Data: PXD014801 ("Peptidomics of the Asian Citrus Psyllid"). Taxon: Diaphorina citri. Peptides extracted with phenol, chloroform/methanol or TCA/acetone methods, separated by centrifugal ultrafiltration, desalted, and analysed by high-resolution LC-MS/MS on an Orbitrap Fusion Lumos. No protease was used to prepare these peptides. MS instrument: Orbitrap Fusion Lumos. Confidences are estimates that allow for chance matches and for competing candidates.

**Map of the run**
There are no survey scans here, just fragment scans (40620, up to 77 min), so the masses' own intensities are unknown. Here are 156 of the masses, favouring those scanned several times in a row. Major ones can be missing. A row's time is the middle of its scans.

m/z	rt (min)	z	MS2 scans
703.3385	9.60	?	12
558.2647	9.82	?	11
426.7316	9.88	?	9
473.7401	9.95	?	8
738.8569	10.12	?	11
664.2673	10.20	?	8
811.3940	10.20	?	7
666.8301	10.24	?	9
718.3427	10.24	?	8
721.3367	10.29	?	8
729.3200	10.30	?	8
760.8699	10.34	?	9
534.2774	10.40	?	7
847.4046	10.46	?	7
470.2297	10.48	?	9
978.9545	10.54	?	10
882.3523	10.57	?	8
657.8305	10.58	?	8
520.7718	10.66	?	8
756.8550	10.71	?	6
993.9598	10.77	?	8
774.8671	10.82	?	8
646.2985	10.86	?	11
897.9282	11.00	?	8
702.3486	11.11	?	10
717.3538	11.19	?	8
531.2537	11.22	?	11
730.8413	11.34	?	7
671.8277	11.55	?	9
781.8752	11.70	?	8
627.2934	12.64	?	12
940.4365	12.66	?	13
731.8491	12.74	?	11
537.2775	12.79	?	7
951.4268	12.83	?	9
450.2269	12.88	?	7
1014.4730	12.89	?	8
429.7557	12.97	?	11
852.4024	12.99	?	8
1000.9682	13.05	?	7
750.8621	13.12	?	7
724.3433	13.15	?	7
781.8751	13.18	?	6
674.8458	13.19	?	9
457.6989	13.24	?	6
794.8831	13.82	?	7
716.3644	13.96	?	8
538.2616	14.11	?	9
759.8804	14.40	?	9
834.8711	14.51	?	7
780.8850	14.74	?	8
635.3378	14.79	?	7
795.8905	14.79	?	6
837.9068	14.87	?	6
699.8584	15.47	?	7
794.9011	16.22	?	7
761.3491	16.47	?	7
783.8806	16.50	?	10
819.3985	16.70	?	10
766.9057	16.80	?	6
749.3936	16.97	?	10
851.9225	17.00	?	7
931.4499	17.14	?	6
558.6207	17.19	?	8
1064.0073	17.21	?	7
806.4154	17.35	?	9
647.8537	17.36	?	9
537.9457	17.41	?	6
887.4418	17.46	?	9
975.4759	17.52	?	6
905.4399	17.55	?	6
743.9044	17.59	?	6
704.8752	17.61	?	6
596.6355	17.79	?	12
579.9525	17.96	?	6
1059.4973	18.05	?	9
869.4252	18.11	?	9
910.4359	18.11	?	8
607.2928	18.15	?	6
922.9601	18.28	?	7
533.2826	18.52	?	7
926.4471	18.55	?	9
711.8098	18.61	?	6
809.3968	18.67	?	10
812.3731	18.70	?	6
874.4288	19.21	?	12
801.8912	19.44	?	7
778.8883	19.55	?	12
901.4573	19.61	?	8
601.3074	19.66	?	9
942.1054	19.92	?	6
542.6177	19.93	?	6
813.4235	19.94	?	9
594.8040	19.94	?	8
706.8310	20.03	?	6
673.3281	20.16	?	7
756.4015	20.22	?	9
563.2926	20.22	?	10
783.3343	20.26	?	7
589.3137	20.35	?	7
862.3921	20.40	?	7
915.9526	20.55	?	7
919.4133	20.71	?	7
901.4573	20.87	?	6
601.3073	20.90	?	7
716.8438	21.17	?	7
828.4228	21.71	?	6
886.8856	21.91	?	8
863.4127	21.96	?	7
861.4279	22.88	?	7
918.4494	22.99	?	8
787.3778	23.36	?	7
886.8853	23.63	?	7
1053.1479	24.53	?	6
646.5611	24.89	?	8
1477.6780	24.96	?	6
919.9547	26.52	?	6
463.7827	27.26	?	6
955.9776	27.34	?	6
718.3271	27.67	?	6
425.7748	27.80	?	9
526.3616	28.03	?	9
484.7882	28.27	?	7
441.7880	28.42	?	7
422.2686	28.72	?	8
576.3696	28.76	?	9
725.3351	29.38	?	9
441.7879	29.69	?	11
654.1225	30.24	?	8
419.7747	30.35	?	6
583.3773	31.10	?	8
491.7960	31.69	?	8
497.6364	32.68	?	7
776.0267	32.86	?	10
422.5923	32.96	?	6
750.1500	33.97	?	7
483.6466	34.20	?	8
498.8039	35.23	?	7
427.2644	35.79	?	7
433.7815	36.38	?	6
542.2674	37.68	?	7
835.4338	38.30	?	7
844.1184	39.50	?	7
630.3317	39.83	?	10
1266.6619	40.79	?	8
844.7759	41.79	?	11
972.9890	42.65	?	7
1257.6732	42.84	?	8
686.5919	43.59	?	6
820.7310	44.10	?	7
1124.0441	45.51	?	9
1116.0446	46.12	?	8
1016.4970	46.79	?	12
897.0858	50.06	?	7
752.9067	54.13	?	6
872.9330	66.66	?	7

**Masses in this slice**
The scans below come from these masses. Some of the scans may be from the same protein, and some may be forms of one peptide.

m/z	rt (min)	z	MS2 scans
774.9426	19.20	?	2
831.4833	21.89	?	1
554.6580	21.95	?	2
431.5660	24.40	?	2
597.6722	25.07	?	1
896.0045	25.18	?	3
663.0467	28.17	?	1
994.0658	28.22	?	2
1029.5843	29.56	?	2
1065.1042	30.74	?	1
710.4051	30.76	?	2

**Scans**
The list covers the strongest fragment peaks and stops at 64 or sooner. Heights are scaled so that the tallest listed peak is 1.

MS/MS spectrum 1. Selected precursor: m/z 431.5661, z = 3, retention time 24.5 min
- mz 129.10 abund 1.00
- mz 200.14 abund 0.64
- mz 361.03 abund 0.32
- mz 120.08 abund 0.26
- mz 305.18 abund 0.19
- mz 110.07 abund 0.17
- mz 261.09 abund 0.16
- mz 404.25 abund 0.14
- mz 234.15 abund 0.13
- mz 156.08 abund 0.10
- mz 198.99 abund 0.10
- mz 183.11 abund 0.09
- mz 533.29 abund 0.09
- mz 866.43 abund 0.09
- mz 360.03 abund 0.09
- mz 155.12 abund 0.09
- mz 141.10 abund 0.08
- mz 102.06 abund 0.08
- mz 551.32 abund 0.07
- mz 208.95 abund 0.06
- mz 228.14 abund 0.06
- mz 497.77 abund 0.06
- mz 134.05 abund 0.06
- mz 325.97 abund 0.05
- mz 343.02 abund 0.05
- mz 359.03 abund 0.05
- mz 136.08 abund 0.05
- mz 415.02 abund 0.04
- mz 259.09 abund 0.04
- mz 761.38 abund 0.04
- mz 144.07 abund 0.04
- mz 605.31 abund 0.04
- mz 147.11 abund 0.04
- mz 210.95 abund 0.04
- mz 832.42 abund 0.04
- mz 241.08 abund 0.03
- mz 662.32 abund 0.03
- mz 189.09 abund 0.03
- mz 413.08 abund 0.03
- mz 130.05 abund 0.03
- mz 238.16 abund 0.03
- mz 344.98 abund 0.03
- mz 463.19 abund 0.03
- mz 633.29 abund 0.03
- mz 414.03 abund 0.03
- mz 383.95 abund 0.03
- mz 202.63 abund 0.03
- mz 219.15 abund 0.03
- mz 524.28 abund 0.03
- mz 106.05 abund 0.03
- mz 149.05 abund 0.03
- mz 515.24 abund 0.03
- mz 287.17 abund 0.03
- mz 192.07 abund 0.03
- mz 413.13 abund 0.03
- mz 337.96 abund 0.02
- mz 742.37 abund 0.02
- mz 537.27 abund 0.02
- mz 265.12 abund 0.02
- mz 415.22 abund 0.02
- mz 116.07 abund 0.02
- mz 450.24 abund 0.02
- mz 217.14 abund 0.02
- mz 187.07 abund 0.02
Labelled peaks:
- imm. E, 102.06
- y(1), 106.05
- imm. F, 120.08
- a(2), 200.14
- y(4)(2+), 202.63
- b(2), 228.14
- y(2), 234.15
- y(3)-H2O, 287.17
- y(3), 305.18
- y(4), 404.25
- int(GEEF), 463.19
- y(9)(2+), 497.77
- y(10)-H2O(2+), 524.28
- y(10)(2+), 533.29
- y(5), 551.32
- b(7), 742.37
- y(8), 866.43
Best candidate: NIAKGEEFVAKS (0.99)
Source protein: Malate dehydrogenase, mitochondrial (LOC103509286, A0A3Q0IXQ7)

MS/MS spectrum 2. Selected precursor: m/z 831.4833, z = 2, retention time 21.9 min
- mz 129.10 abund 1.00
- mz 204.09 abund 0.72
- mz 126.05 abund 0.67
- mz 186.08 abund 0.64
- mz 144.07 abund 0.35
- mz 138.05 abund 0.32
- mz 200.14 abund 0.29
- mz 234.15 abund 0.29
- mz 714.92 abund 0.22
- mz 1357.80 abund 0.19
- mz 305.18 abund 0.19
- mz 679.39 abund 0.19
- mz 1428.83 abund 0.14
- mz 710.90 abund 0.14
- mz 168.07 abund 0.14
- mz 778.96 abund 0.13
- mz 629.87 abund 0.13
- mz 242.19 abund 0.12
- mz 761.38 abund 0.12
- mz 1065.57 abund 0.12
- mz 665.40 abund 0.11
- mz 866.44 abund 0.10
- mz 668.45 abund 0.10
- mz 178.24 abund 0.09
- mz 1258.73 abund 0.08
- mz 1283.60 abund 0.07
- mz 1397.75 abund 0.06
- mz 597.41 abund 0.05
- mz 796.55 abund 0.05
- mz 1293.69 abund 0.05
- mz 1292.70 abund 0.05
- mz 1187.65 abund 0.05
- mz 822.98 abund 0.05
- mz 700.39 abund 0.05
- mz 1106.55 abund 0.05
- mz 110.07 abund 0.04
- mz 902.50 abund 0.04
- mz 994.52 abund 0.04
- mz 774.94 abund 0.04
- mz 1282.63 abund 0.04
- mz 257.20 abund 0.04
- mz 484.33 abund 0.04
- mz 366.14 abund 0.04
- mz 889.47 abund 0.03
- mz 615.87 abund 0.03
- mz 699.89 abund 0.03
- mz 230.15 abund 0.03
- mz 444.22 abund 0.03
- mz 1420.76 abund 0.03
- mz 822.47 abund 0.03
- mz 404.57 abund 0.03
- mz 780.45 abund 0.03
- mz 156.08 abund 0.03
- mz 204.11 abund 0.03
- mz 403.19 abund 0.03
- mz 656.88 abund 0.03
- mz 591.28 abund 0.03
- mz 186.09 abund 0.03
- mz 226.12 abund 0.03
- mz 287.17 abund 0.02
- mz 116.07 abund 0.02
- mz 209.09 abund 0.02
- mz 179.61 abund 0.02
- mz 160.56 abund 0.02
Relative to scan 1, the neutral mass is about 369.28 Da heavier. The peaks in common include scan 1's y(2), y(3) and y(8). Shifted by that mass: scan 1's b(2) to 597.41 (b(5) here).
Labelled peaks:
- y(2), 234.15
- b(2), 242.19
- y(3)-H2O, 287.17
- y(3), 305.18
- b(4), 484.33
- b(5), 597.41
- b(11)(2+), 629.87
- b(6), 668.45
- b(12)(2+), 679.39
- y(13)(2+), 710.90
- b(13)(2+), 714.92
- y(14)(2+), 774.94
- b(14)(2+), 778.96
- b(7), 796.55
- prec-H2O(2+), 822.47
- prec-NH3(2+), 822.98
- y(8), 866.44
- y(9), 994.52
- y(10), 1065.57
- b(11), 1258.73
- y(12), 1292.70
- y(12) isotope, 1293.69
- b(12), 1357.80
- y(13), 1420.76
- b(13), 1428.83
Best candidate: LKKNIAKGEEFVAKS (0.99)
Source protein: Malate dehydrogenase, mitochondrial (LOC103509286, A0A3Q0IXQ7)

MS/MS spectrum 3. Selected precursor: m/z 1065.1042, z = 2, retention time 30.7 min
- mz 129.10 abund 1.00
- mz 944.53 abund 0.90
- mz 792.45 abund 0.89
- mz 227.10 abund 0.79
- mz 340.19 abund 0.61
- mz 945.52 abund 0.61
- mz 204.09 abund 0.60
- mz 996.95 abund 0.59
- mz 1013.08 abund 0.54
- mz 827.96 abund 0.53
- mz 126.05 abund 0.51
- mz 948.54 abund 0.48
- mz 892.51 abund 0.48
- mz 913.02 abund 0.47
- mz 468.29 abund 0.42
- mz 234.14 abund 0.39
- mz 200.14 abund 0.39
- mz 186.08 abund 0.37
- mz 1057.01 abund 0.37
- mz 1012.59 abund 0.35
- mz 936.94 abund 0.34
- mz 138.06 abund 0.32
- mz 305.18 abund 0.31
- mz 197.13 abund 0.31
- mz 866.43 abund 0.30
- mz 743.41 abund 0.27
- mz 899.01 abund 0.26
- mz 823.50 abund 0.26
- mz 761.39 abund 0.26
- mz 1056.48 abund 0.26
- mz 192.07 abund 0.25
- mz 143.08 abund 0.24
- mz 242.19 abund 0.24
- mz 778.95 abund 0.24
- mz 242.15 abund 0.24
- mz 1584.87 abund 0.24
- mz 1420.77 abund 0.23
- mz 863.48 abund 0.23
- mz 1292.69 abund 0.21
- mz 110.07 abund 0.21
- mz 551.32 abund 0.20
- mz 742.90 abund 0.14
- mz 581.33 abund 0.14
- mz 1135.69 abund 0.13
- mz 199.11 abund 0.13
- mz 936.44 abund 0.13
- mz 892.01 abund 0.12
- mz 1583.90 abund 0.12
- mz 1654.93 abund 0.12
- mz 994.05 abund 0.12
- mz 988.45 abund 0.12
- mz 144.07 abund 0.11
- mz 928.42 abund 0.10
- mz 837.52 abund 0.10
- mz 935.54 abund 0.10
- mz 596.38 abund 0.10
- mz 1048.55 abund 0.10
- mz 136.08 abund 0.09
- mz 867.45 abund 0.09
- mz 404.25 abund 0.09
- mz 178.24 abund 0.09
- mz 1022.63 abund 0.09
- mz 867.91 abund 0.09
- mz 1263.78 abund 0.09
Against scan 2, the neutral mass is about 467.24 Da heavier. Shared peaks include that scan's y(2), y(3), y(8), y(12) and y(13). Moved by the same mass, divided by the ion's charge: that scan's b(6) to 1135.69 (b(11) here), b(7) to 1263.78 (b(12) here), b(11)(2+) to 863.48 (b(16)(2+) here), b(12)(2+) to 913.02 (b(17)(2+) here), b(13)(2+) to 948.54 (b(18)(2+) here).
Labelled peaks:
- b(2), 143.08
- y(2), 234.14
- b(3), 242.15
- y(3), 305.18
- int(PEL), 340.19
- y(4), 404.25
- int(PELK), 468.29
- y(5), 551.32
- b(6), 581.33
- int(PELKK), 596.38
- b(8), 837.52
- b(16)(2+), 863.48
- y(8), 866.43
- b(17)(2+), 913.02
- y(17)-H2O(2+), 935.54
- y(17)(2+), 944.53
- b(18)(2+), 948.54
- b(19)(2+), 1012.59
- b(11), 1135.69
- b(12), 1263.78
- y(12), 1292.69
- y(13), 1420.77
Best candidate: AAVPELKKNIAKGEEFVAKS (0.99)
Source protein: Malate dehydrogenase, mitochondrial (LOC103509286, A0A3Q0IXQ7)

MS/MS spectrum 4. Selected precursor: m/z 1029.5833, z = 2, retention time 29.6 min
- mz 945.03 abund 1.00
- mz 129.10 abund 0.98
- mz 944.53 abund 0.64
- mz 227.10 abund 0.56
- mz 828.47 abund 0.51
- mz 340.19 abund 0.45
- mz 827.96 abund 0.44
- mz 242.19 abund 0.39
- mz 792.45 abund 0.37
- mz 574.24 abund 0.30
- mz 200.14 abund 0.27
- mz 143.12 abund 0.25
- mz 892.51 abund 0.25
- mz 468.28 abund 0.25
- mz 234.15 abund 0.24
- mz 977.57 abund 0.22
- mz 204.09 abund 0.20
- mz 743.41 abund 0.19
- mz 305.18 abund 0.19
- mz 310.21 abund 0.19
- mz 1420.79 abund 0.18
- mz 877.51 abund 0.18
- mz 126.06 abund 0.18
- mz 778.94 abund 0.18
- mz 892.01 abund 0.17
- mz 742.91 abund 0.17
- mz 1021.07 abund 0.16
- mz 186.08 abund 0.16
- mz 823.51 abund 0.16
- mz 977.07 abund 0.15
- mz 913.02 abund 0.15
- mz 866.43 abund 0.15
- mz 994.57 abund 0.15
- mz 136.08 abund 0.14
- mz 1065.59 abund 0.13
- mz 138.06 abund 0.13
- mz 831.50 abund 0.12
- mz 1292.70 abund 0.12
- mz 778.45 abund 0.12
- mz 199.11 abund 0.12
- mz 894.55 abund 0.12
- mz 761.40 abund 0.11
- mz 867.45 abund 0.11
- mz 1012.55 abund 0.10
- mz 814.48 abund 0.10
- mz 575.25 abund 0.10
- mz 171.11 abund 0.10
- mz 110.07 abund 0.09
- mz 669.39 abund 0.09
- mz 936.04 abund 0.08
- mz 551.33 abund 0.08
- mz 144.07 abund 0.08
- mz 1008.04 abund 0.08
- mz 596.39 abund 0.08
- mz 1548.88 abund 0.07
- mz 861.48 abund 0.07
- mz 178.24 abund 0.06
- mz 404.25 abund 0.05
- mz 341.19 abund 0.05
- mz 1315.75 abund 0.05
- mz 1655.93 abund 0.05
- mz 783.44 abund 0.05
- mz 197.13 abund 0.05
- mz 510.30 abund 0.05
Relative to scan 3, this peptide measures about 71.04 Da lighter. Recurring here: that scan's y(2), y(3), y(4), y(5), y(8), y(12), y(13) and y(17)(2+). Moved by the same mass, divided by the ion's charge: that scan's b(3) to 171.11 (b(2) here), b(16)(2+) to 827.96 (b(15)(2+) here), b(17)(2+) to 877.51 (b(16)(2+) here), b(18)(2+) to 913.02 (b(17)(2+) here), b(19)(2+) to 977.07 (b(18)(2+) here).
Labelled peaks:
- a(2), 143.12
- b(2), 171.11
- y(2), 234.15
- y(3), 305.18
- int(PEL), 340.19
- y(4), 404.25
- int(PELK), 468.28
- b(5), 510.30
- y(5), 551.33
- b(15)(2+), 827.96
- b(15)(2+) isotope, 828.47
- y(15)(2+), 831.50
- y(8), 866.43
- b(16)(2+), 877.51
- b(17)(2+), 913.02
- y(17)-NH3(2+), 936.04
- y(17)(2+), 944.53
- y(17)(2+) isotope, 945.03
- b(18)(2+), 977.07
- b(18)(2+) isotope, 977.57
- prec-NH3(2+), 1021.07
- y(12), 1292.70
- y(13), 1420.79
- y(14), 1548.88
Best candidate: AVPELKKNIAKGEEFVAKS (0.99)
Source protein: Malate dehydrogenase, mitochondrial (LOC103509286, A0A3Q0IXQ7)

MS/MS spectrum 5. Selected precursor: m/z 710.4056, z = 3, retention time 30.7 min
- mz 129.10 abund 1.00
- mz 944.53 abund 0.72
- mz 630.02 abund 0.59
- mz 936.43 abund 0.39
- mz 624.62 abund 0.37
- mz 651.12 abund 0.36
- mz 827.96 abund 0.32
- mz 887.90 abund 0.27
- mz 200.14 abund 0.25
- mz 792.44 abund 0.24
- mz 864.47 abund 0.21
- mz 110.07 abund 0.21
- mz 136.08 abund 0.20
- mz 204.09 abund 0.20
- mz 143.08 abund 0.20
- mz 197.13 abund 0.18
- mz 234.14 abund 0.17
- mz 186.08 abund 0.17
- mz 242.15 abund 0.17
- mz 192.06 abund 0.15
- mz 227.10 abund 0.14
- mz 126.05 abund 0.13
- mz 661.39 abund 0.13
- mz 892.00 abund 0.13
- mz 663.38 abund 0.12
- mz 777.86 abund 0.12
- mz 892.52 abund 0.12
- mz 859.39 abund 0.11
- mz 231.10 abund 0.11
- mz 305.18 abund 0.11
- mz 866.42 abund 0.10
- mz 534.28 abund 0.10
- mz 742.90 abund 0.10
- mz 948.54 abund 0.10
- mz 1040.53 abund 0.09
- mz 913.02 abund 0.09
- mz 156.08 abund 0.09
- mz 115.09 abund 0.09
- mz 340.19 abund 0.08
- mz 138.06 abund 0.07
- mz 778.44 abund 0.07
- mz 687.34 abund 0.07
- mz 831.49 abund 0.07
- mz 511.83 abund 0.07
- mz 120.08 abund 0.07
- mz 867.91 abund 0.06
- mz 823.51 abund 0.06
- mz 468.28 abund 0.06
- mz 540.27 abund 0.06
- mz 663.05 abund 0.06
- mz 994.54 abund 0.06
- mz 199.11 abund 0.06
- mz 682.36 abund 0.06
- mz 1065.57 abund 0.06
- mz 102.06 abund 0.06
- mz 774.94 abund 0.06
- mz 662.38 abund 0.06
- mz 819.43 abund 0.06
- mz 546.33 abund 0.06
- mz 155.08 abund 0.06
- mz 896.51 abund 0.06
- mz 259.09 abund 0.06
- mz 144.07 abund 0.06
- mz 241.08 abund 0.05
The same neutral mass as scan 3, at another charge and at about the same time. Recurring here: scan 3's b(2), b(3), b(17)(2+), b(18)(2+), y(2), y(3), y(8) and y(17)(2+).
Labelled peaks:
- imm. E, 102.06
- a(2), 115.09
- imm. F, 120.08
- b(2), 143.08
- y(2), 234.14
- b(3), 242.15
- y(3), 305.18
- y(17)(3+), 630.02
- y(18)(3+), 663.05
- y(18)(3+) isotope, 663.38
- y(14)(2+), 774.94
- y(15)(2+), 831.49
- y(8), 866.42
- b(17)(2+), 913.02
- y(17)(2+), 944.53
- b(18)(2+), 948.54
- y(10), 1065.57
Best candidate: AAVPELKKNIAKGEEFVAKS (0.90)
Source protein: Malate dehydrogenase, mitochondrial (LOC103509286, A0A3Q0IXQ7)

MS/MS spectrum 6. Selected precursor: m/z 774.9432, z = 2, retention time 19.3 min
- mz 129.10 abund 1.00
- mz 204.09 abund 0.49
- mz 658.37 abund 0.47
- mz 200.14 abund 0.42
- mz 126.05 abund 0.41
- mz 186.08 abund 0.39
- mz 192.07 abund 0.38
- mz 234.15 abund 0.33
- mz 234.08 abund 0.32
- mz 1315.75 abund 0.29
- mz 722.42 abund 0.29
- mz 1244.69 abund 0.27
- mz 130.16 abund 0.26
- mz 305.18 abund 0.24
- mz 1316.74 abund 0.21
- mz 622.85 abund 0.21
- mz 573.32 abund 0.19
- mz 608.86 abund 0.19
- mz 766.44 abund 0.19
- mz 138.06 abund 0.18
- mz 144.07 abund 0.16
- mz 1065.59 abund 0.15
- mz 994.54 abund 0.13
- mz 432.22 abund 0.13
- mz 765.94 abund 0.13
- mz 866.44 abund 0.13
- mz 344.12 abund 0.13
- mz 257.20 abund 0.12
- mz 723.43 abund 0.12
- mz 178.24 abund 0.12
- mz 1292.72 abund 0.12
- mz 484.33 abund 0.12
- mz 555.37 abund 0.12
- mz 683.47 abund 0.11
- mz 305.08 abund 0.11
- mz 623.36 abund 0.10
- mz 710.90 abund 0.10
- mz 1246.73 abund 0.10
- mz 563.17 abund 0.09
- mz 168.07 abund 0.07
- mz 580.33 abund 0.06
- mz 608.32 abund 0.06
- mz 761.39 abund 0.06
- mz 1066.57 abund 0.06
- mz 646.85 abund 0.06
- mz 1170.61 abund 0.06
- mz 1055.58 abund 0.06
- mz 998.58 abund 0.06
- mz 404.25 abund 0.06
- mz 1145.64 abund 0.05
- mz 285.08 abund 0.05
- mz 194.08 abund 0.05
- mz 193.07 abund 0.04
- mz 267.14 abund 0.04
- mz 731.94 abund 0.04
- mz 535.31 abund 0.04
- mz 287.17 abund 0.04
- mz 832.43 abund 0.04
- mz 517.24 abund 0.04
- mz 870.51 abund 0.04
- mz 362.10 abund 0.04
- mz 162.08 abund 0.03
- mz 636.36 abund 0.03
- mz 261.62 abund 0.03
Relative to scan 2, this peptide measures about 113.08 Da lighter. Recurring here: that scan's y(2), y(3), y(8), y(9), y(10), y(12) and y(13)(2+). Shifted by that mass, divided by the ion's charge: that scan's b(5) to 484.33 (b(4) here), b(6) to 555.37 (b(5) here), b(7) to 683.47 (b(6) here), b(11) to 1145.64 (b(10) here), b(11)(2+) to 573.32 (b(10)(2+) here).
Labelled peaks:
- y(2), 234.15
- b(2), 257.20
- y(3)-H2O, 287.17
- y(3), 305.18
- y(4), 404.25
- b(4), 484.33
- b(5), 555.37
- b(10)(2+), 573.32
- b(11)(2+), 622.85
- y(12)(2+), 646.85
- b(12)(2+), 658.37
- b(6), 683.47
- y(13)(2+), 710.90
- b(13)(2+), 722.42
- prec-H2O(2+), 765.94
- prec-NH3(2+), 766.44
- y(8), 866.44
- y(9), 994.54
- b(9), 998.58
- y(10), 1065.59
- b(10), 1145.64
- b(11), 1244.69
- y(12), 1292.72
- b(12), 1315.75
Best candidate: KKNIAKGEEFVAKS (0.99)
Source protein: Malate dehydrogenase, mitochondrial (LOC103509286, A0A3Q0IXQ7)

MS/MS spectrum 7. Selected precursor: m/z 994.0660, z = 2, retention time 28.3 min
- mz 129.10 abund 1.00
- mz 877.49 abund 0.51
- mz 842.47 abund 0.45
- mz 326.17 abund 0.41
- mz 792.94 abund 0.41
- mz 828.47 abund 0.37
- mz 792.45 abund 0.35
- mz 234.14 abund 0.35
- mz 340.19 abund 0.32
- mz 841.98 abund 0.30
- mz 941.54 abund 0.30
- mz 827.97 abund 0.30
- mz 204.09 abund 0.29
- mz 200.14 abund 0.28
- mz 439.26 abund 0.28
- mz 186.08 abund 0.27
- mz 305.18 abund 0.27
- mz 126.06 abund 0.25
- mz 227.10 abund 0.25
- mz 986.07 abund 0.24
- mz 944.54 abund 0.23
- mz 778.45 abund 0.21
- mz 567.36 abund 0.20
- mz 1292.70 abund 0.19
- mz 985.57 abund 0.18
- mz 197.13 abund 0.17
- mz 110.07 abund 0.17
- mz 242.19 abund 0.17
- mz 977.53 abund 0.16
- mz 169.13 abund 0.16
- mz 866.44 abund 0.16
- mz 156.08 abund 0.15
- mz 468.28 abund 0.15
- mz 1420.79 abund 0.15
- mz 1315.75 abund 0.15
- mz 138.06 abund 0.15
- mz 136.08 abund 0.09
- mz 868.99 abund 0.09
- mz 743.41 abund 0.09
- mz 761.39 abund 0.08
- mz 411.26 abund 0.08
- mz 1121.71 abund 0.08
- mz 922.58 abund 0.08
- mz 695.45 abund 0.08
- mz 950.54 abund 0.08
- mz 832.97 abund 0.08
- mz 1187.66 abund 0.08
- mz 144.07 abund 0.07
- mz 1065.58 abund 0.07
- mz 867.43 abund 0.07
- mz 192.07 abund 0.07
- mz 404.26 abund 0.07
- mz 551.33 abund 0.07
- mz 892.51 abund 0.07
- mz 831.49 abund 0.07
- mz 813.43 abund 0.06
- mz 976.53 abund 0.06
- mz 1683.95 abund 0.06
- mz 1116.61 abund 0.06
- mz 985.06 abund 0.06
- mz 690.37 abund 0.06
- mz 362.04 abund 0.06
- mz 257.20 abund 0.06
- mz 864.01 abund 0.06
Relative to scan 4, this peptide measures about 71.03 Da lighter. Shared peaks include scan 4's y(3), y(4), y(5), y(8), y(12), y(13), y(15)(2+) and y(17)(2+). Shifted by that mass, divided by the ion's charge: that scan's b(15)(2+) to 792.45 (b(14)(2+) here), b(16)(2+) to 841.98 (b(15)(2+) here), b(17)(2+) to 877.49 (b(16)(2+) here), b(18)(2+) to 941.54 (b(17)(2+) here).
Labelled peaks:
- a(2), 169.13
- b(2), 197.13
- int(AK), 200.14
- int(PE), 227.10
- y(2), 234.14
- int(LK), 242.19
- int(KK), 257.20
- y(3), 305.18
- b(3), 326.17
- y(4), 404.26
- a(4), 411.26
- b(4), 439.26
- int(PELK), 468.28
- y(5), 551.33
- b(5), 567.36
- b(6), 695.45
- b(14)(2+), 792.45
- y(15)(2+), 831.49
- b(15)-H2O(2+), 832.97
- b(15)(2+), 841.98
- b(15)(2+) isotope, 842.47
- y(8), 866.44
- b(16)-NH3(2+), 868.99
- b(16)(2+), 877.49
- b(8), 922.58
- b(17)(2+), 941.54
- y(17)(2+), 944.54
- y(9)-H2O, 976.53
- prec-H2O(2+), 985.06
- prec-NH3(2+), 985.57
- prec-NH3(2+) isotope, 986.07
- y(10), 1065.58
- b(10), 1121.71
- y(12), 1292.70
- y(13), 1420.79
Best candidate: VPELKKNIAKGEEFVAKS (0.99)
Source protein: Malate dehydrogenase, mitochondrial (LOC103509286, A0A3Q0IXQ7)

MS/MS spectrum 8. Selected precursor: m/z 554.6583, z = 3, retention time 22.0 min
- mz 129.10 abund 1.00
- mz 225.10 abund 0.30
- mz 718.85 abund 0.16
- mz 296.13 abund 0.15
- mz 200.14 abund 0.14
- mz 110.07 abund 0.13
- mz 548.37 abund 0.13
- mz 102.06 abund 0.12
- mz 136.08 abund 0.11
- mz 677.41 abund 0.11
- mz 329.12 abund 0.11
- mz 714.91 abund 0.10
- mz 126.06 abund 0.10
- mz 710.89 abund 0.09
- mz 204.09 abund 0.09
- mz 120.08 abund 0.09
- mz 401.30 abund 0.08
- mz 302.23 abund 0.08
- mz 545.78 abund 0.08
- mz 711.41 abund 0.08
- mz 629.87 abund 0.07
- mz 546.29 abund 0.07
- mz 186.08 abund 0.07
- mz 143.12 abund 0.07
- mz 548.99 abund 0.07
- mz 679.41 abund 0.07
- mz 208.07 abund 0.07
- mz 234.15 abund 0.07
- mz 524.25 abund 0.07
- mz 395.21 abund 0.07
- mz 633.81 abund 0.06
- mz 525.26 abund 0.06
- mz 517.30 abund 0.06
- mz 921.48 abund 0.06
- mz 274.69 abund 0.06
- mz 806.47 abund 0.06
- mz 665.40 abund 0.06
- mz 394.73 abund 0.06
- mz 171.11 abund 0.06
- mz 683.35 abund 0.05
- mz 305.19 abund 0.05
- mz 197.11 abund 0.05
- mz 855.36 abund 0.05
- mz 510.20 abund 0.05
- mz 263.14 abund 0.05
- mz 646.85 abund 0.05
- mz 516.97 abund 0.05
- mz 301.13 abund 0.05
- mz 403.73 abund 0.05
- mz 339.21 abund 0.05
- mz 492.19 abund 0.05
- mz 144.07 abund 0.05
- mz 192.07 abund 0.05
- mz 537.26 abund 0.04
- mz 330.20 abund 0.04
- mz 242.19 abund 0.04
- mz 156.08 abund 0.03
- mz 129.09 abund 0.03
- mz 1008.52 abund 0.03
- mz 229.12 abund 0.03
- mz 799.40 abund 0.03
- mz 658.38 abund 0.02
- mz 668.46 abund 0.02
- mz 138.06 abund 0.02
The same neutral mass as scan 2, at another charge and at about the same time. Recurring here: scan 2's b(2), b(6), b(11)(2+), b(12)(2+), y(2), y(3) and y(13)(2+).
Labelled peaks:
- imm. E, 102.06
- imm. F, 120.08
- y(2), 234.15
- b(2), 242.19
- y(3), 305.19
- y(14)(3+), 516.97
- y(14)(3+) isotope, 517.30
- prec-NH3(3+), 548.99
- b(11)(2+), 629.87
- y(12)(2+), 646.85
- b(6), 668.46
- b(12)(2+), 679.41
- y(13)(2+), 710.89
Best candidate: LKKNIAKGEEFVAKS (0.90)
Source protein: Malate dehydrogenase, mitochondrial (LOC103509286, A0A3Q0IXQ7)

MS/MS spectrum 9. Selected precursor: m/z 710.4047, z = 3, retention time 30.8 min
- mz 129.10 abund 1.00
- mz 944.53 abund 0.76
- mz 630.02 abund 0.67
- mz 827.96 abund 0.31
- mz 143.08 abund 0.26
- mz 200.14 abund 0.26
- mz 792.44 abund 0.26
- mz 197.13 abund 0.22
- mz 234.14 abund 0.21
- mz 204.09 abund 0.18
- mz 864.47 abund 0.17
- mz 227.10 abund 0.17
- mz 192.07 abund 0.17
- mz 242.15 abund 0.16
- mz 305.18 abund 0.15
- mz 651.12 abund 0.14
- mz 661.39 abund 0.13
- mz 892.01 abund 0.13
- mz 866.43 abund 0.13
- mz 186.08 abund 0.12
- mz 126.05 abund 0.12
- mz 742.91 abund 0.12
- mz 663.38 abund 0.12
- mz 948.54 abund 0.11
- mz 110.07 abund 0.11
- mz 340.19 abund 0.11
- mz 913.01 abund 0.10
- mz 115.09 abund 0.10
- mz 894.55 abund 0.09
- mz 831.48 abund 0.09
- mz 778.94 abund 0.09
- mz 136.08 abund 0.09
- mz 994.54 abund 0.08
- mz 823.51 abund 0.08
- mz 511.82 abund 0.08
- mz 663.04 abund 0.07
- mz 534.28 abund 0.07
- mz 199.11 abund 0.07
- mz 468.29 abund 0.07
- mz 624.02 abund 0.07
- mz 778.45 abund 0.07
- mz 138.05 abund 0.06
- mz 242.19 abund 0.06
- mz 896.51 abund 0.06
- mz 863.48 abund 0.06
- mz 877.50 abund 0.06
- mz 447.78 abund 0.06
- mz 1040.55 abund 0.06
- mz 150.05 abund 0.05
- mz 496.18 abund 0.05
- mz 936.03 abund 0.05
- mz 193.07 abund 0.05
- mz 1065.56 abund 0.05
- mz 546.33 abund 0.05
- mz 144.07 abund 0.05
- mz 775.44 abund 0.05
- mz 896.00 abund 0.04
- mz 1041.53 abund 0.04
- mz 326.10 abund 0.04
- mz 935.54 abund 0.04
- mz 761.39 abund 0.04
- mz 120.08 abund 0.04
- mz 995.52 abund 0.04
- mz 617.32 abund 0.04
Same neutral mass as scan 3, in a different charge state and at about the same time. Shared peaks include that scan's b(3), b(16)(2+), b(17)(2+), b(18)(2+), y(2), y(3), y(8) and y(17)(2+).
Labelled peaks:
- a(2), 115.09
- imm. F, 120.08
- b(2), 143.08
- y(2), 234.14
- b(3), 242.15
- y(3), 305.18
- int(PEL), 340.19
- int(PELK), 468.29
- y(17)(3+), 630.02
- y(18)(3+), 663.04
- y(18)(3+) isotope, 663.38
- y(15)(2+), 831.48
- b(16)(2+), 863.48
- y(8), 866.43
- y(16)(2+), 896.00
- b(17)(2+), 913.01
- y(17)-NH3(2+), 936.03
- y(17)(2+), 944.53
- b(18)(2+), 948.54
- y(10), 1065.56
Best candidate: AAVPELKKNIAKGEEFVAKS (0.99)
Source protein: Malate dehydrogenase, mitochondrial (LOC103509286, A0A3Q0IXQ7)

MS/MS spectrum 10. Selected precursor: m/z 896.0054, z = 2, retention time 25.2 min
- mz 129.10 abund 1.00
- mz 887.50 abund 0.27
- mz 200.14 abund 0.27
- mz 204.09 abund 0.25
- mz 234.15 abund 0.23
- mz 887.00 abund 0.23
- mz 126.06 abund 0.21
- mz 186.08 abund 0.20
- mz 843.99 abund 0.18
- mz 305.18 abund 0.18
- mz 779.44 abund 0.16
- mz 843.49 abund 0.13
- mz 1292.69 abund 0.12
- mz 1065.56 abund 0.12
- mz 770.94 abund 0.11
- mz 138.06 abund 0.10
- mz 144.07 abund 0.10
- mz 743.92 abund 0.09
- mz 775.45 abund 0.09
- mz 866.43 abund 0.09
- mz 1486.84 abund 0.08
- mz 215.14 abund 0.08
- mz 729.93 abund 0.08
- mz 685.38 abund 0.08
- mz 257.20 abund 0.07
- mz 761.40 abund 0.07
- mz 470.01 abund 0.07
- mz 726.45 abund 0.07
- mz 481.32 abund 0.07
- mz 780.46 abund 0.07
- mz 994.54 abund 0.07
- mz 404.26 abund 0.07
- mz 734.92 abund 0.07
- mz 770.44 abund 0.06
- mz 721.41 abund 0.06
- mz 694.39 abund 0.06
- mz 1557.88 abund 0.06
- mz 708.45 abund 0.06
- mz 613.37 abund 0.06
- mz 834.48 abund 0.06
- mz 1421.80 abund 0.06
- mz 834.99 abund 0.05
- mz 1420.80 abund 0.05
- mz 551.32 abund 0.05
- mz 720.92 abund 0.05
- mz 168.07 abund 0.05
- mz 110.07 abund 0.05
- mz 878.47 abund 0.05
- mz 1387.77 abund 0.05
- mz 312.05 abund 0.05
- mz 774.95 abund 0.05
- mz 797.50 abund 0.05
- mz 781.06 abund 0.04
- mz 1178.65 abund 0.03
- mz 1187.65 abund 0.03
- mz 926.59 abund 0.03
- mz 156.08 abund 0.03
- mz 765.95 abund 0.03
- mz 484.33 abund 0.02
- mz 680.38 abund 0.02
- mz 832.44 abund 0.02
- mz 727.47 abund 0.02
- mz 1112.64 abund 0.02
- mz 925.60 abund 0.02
Compared with scan 8, the neutral mass is about 129.04 Da heavier. Recurring here: scan 8's y(2) and y(3). Moved by the same mass, divided by the ion's charge: that scan's b(6) to 797.50 (b(7) here), b(11)(2+) to 694.39 (b(12)(2+) here), b(12)(2+) to 743.92 (b(13)(2+) here).
Labelled peaks:
- int(AK), 200.14
- a(2), 215.14
- y(2), 234.15
- int(KK), 257.20
- y(3), 305.18
- y(4), 404.26
- b(4)-H2O, 481.32
- int(LKKN), 484.33
- y(5), 551.32
- b(5), 613.37
- y(6), 680.38
- b(12)-H2O(2+), 685.38
- b(12)(2+), 694.39
- b(6)-H2O, 708.45
- b(6), 726.45
- b(13)-H2O(2+), 734.92
- b(13)(2+), 743.92
- y(14)-H2O(2+), 765.95
- b(14)-H2O(2+), 770.44
- b(14)-NH3(2+), 770.94
- y(14)(2+), 774.95
- y(14)(2+) isotope, 775.45
- b(14)(2+), 779.44
- b(7)-NH3, 780.46
- b(7), 797.50
- b(15)-H2O(2+), 834.48
- b(15)(2+), 843.49
- b(15)(2+) isotope, 843.99
- y(8), 866.43
- prec-H2O(2+), 887.00
- prec-NH3(2+), 887.50
- b(8), 925.60
- b(8) isotope, 926.59
- y(9), 994.54
- y(10), 1065.56
- y(11), 1178.65
- y(12), 1292.69
- b(12), 1387.77
- y(13), 1420.80
- y(13) isotope, 1421.80
- b(13), 1486.84
- b(14), 1557.88
Best candidate: ELKKNIAKGEEFVAKS (0.99)
Source protein: Malate dehydrogenase, mitochondrial (LOC103509286, A0A3Q0IXQ7)

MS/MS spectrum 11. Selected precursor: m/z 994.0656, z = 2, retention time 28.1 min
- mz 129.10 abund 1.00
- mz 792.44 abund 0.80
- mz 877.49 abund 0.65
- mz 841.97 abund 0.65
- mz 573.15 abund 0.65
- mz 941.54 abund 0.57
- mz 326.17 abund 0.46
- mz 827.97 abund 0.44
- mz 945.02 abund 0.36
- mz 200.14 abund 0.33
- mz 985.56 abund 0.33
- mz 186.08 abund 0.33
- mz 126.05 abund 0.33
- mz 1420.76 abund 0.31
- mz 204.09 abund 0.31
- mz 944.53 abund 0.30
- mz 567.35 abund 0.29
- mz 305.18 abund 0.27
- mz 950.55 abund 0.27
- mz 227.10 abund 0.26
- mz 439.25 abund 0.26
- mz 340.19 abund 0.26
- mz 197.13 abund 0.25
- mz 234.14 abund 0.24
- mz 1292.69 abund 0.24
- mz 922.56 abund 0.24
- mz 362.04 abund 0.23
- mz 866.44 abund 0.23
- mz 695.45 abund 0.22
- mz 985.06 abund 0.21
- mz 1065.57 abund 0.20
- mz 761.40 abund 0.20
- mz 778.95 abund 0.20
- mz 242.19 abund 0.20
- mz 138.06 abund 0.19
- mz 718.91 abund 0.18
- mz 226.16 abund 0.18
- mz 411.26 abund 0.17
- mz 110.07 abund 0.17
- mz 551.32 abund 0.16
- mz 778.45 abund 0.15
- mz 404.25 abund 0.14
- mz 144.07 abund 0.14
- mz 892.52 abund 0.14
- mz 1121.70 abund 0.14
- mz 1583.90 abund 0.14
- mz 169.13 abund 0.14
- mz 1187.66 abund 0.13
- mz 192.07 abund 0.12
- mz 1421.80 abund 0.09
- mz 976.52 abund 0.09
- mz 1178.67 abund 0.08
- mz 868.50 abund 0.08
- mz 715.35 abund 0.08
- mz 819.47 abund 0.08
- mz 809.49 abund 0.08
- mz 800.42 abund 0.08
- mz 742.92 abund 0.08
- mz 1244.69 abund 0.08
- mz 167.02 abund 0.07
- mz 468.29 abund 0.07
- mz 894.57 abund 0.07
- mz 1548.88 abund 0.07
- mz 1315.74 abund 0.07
Same precursor as scan 7 and at about the same time. Recurring here: scan 7's y(2), y(3), y(4), y(5), y(8), y(10), y(12) and y(17)(2+).
Labelled peaks:
- a(2), 169.13
- b(2), 197.13
- int(AK), 200.14
- int(PE), 227.10
- y(2), 234.14
- int(LK), 242.19
- y(3), 305.18
- b(3), 326.17
- int(PEL), 340.19
- y(4), 404.25
- b(4), 439.25
- y(5), 551.32
- b(5), 567.35
- b(6), 695.45
- b(13)(2+), 718.91
- b(14)(2+), 792.44
- b(7), 809.49
- b(15)(2+), 841.97
- y(8), 866.44
- b(16)-H2O(2+), 868.50
- b(16)(2+), 877.49
- b(8), 922.56
- b(17)(2+), 941.54
- y(17)(2+), 944.53
- y(9)-H2O, 976.52
- prec-H2O(2+), 985.06
- prec-NH3(2+), 985.56
- y(10), 1065.57
- b(10), 1121.70
- y(12), 1292.69
- y(13), 1420.76
- y(14), 1548.88
- b(14), 1583.90
Best candidate: VPELKKNIAKGEEFVAKS (0.99)
Source protein: Malate dehydrogenase, mitochondrial (LOC103509286, A0A3Q0IXQ7)

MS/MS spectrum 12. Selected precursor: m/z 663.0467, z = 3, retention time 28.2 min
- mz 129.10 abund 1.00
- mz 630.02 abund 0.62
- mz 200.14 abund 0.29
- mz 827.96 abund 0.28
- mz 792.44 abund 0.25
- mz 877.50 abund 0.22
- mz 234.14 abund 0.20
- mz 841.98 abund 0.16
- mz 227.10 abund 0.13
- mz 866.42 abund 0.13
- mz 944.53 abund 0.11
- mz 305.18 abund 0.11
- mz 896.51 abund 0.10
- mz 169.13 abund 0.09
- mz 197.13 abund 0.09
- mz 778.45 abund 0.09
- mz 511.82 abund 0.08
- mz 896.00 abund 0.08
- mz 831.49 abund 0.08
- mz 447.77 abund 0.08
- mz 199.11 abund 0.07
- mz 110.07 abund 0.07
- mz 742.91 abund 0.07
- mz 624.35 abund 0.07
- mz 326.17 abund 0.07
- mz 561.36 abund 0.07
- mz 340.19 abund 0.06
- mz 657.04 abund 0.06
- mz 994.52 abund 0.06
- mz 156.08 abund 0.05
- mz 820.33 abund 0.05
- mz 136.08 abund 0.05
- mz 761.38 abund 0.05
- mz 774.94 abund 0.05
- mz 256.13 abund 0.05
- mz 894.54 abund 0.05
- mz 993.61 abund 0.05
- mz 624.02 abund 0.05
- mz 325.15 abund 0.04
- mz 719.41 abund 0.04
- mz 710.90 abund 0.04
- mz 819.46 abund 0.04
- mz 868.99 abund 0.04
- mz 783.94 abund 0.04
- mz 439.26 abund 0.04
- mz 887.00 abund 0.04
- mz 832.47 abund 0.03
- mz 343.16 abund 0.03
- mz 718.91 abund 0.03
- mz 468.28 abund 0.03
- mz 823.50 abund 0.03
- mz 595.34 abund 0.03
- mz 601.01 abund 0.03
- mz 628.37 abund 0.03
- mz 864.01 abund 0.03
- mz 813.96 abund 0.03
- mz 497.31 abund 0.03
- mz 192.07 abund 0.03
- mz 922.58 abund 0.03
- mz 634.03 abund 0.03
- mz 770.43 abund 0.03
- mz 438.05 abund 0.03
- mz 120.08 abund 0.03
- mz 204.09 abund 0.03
Same neutral mass as scan 7, at another charge and at about the same time. Recurring here: scan 7's b(14)(2+), b(15)(2+), b(16)(2+), y(2), y(3), y(8), y(15)(2+) and y(17)(2+).
Labelled peaks:
- imm. F, 120.08
- a(2), 169.13
- b(2), 197.13
- y(2), 234.14
- y(3), 305.18
- b(3), 326.17
- int(PEL), 340.19
- b(4), 439.26
- int(PELK), 468.28
- b(9)(2+), 497.31
- b(10)(2+), 561.36
- y(17)(3+), 630.02
- prec-H2O(3+), 657.04
- y(13)(2+), 710.90
- b(13)(2+), 718.91
- b(13)(2+) isotope, 719.41
- y(14)(2+), 774.94
- b(14)-NH3(2+), 783.94
- b(14)(2+), 792.44
- y(15)(2+), 831.49
- b(15)(2+), 841.98
- y(8), 866.42
- b(16)-NH3(2+), 868.99
- b(16)(2+), 877.50
- y(16)-H2O(2+), 887.00
- y(16)(2+), 896.00
- y(16)(2+) isotope, 896.51
- b(8), 922.58
- y(17)(2+), 944.53
- b(9), 993.61
- y(9), 994.52
Best candidate: VPELKKNIAKGEEFVAKS (0.99)
Source protein: Malate dehydrogenase, mitochondrial (LOC103509286, A0A3Q0IXQ7)

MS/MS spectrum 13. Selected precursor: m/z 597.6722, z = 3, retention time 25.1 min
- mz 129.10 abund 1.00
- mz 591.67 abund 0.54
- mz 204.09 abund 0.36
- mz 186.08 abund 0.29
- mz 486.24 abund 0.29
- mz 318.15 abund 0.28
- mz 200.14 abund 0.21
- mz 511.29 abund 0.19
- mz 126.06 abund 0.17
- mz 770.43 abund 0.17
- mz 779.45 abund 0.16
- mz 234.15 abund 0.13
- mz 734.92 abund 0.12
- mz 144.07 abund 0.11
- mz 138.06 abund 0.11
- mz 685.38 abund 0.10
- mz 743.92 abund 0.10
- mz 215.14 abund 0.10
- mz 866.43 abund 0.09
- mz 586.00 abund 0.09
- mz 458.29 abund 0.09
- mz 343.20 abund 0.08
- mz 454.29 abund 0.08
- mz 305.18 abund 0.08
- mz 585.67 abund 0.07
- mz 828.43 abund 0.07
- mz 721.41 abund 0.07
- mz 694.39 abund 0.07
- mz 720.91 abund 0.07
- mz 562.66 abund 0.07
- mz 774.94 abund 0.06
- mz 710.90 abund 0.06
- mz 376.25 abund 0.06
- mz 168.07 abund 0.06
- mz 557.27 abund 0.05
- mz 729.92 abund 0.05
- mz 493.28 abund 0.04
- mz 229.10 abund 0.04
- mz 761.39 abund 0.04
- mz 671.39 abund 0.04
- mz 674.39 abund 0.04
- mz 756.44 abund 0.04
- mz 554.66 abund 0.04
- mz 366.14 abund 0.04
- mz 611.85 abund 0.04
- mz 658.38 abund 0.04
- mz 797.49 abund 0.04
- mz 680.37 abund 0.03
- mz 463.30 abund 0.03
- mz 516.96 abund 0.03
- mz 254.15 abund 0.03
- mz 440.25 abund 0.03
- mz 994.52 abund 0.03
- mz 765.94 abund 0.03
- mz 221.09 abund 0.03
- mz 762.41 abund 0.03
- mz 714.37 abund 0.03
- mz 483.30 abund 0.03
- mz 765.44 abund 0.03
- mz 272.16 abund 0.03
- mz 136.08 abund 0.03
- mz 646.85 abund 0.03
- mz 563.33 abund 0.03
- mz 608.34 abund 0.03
The same neutral mass as scan 10, at another charge and at about the same time. Recurring here: that scan's b(13)(2+), b(14)(2+), y(2), y(3), y(6), y(8), y(9) and y(14)(2+).
Labelled peaks:
- a(2), 215.14
- y(2), 234.15
- y(3), 305.18
- b(8)-H2O(2+), 454.29
- b(8)(2+), 463.30
- b(9)-NH3(2+), 483.30
- y(14)(3+), 516.96
- y(15)(3+), 554.66
- prec-H2O(3+), 591.67
- b(11)-H2O(2+), 611.85
- y(12)(2+), 646.85
- y(6), 680.37
- b(12)-H2O(2+), 685.38
- b(12)(2+), 694.39
- y(13)(2+), 710.90
- b(13)-H2O(2+), 734.92
- b(13)(2+), 743.92
- y(14)-H2O(2+), 765.94
- b(14)-H2O(2+), 770.43
- y(14)(2+), 774.94
- b(14)(2+), 779.45
- b(7), 797.49
- y(8), 866.43
- y(9), 994.52
Best candidate: ELKKNIAKGEEFVAKS (0.99)
Source protein: Malate dehydrogenase, mitochondrial (LOC103509286, A0A3Q0IXQ7)

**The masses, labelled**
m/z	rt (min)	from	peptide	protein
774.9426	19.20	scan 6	KKNIAKGEEFVAKS	Malate dehydrogenase, mitochondrial (A0A3Q0IXQ7)
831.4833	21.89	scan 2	LKKNIAKGEEFVAKS	Malate dehydrogenase, mitochondrial (A0A3Q0IXQ7)
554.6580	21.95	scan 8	LKKNIAKGEEFVAKS	Malate dehydrogenase, mitochondrial (A0A3Q0IXQ7)
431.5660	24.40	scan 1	NIAKGEEFVAKS	Malate dehydrogenase, mitochondrial (A0A3Q0IXQ7)
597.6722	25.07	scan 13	ELKKNIAKGEEFVAKS	Malate dehydrogenase, mitochondrial (A0A3Q0IXQ7)
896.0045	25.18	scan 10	ELKKNIAKGEEFVAKS	Malate dehydrogenase, mitochondrial (A0A3Q0IXQ7)
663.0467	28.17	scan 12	VPELKKNIAKGEEFVAKS	Malate dehydrogenase, mitochondrial (A0A3Q0IXQ7)
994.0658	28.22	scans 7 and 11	VPELKKNIAKGEEFVAKS	Malate dehydrogenase, mitochondrial (A0A3Q0IXQ7)
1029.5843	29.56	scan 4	AVPELKKNIAKGEEFVAKS	Malate dehydrogenase, mitochondrial (A0A3Q0IXQ7)
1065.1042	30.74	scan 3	AAVPELKKNIAKGEEFVAKS	Malate dehydrogenase, mitochondrial (A0A3Q0IXQ7)
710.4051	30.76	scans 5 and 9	AAVPELKKNIAKGEEFVAKS	Malate dehydrogenase, mitochondrial (A0A3Q0IXQ7)

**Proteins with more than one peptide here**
- Scans 1, 2, 3, 4, 5, 6, 7, 8, 9, 10, 11, 12 and 13: 7 peptides of Malate dehydrogenase, mitochondrial (LOC103509286, A0A3Q0IXQ7). These scans cover residues 230-249 of its 249 residues.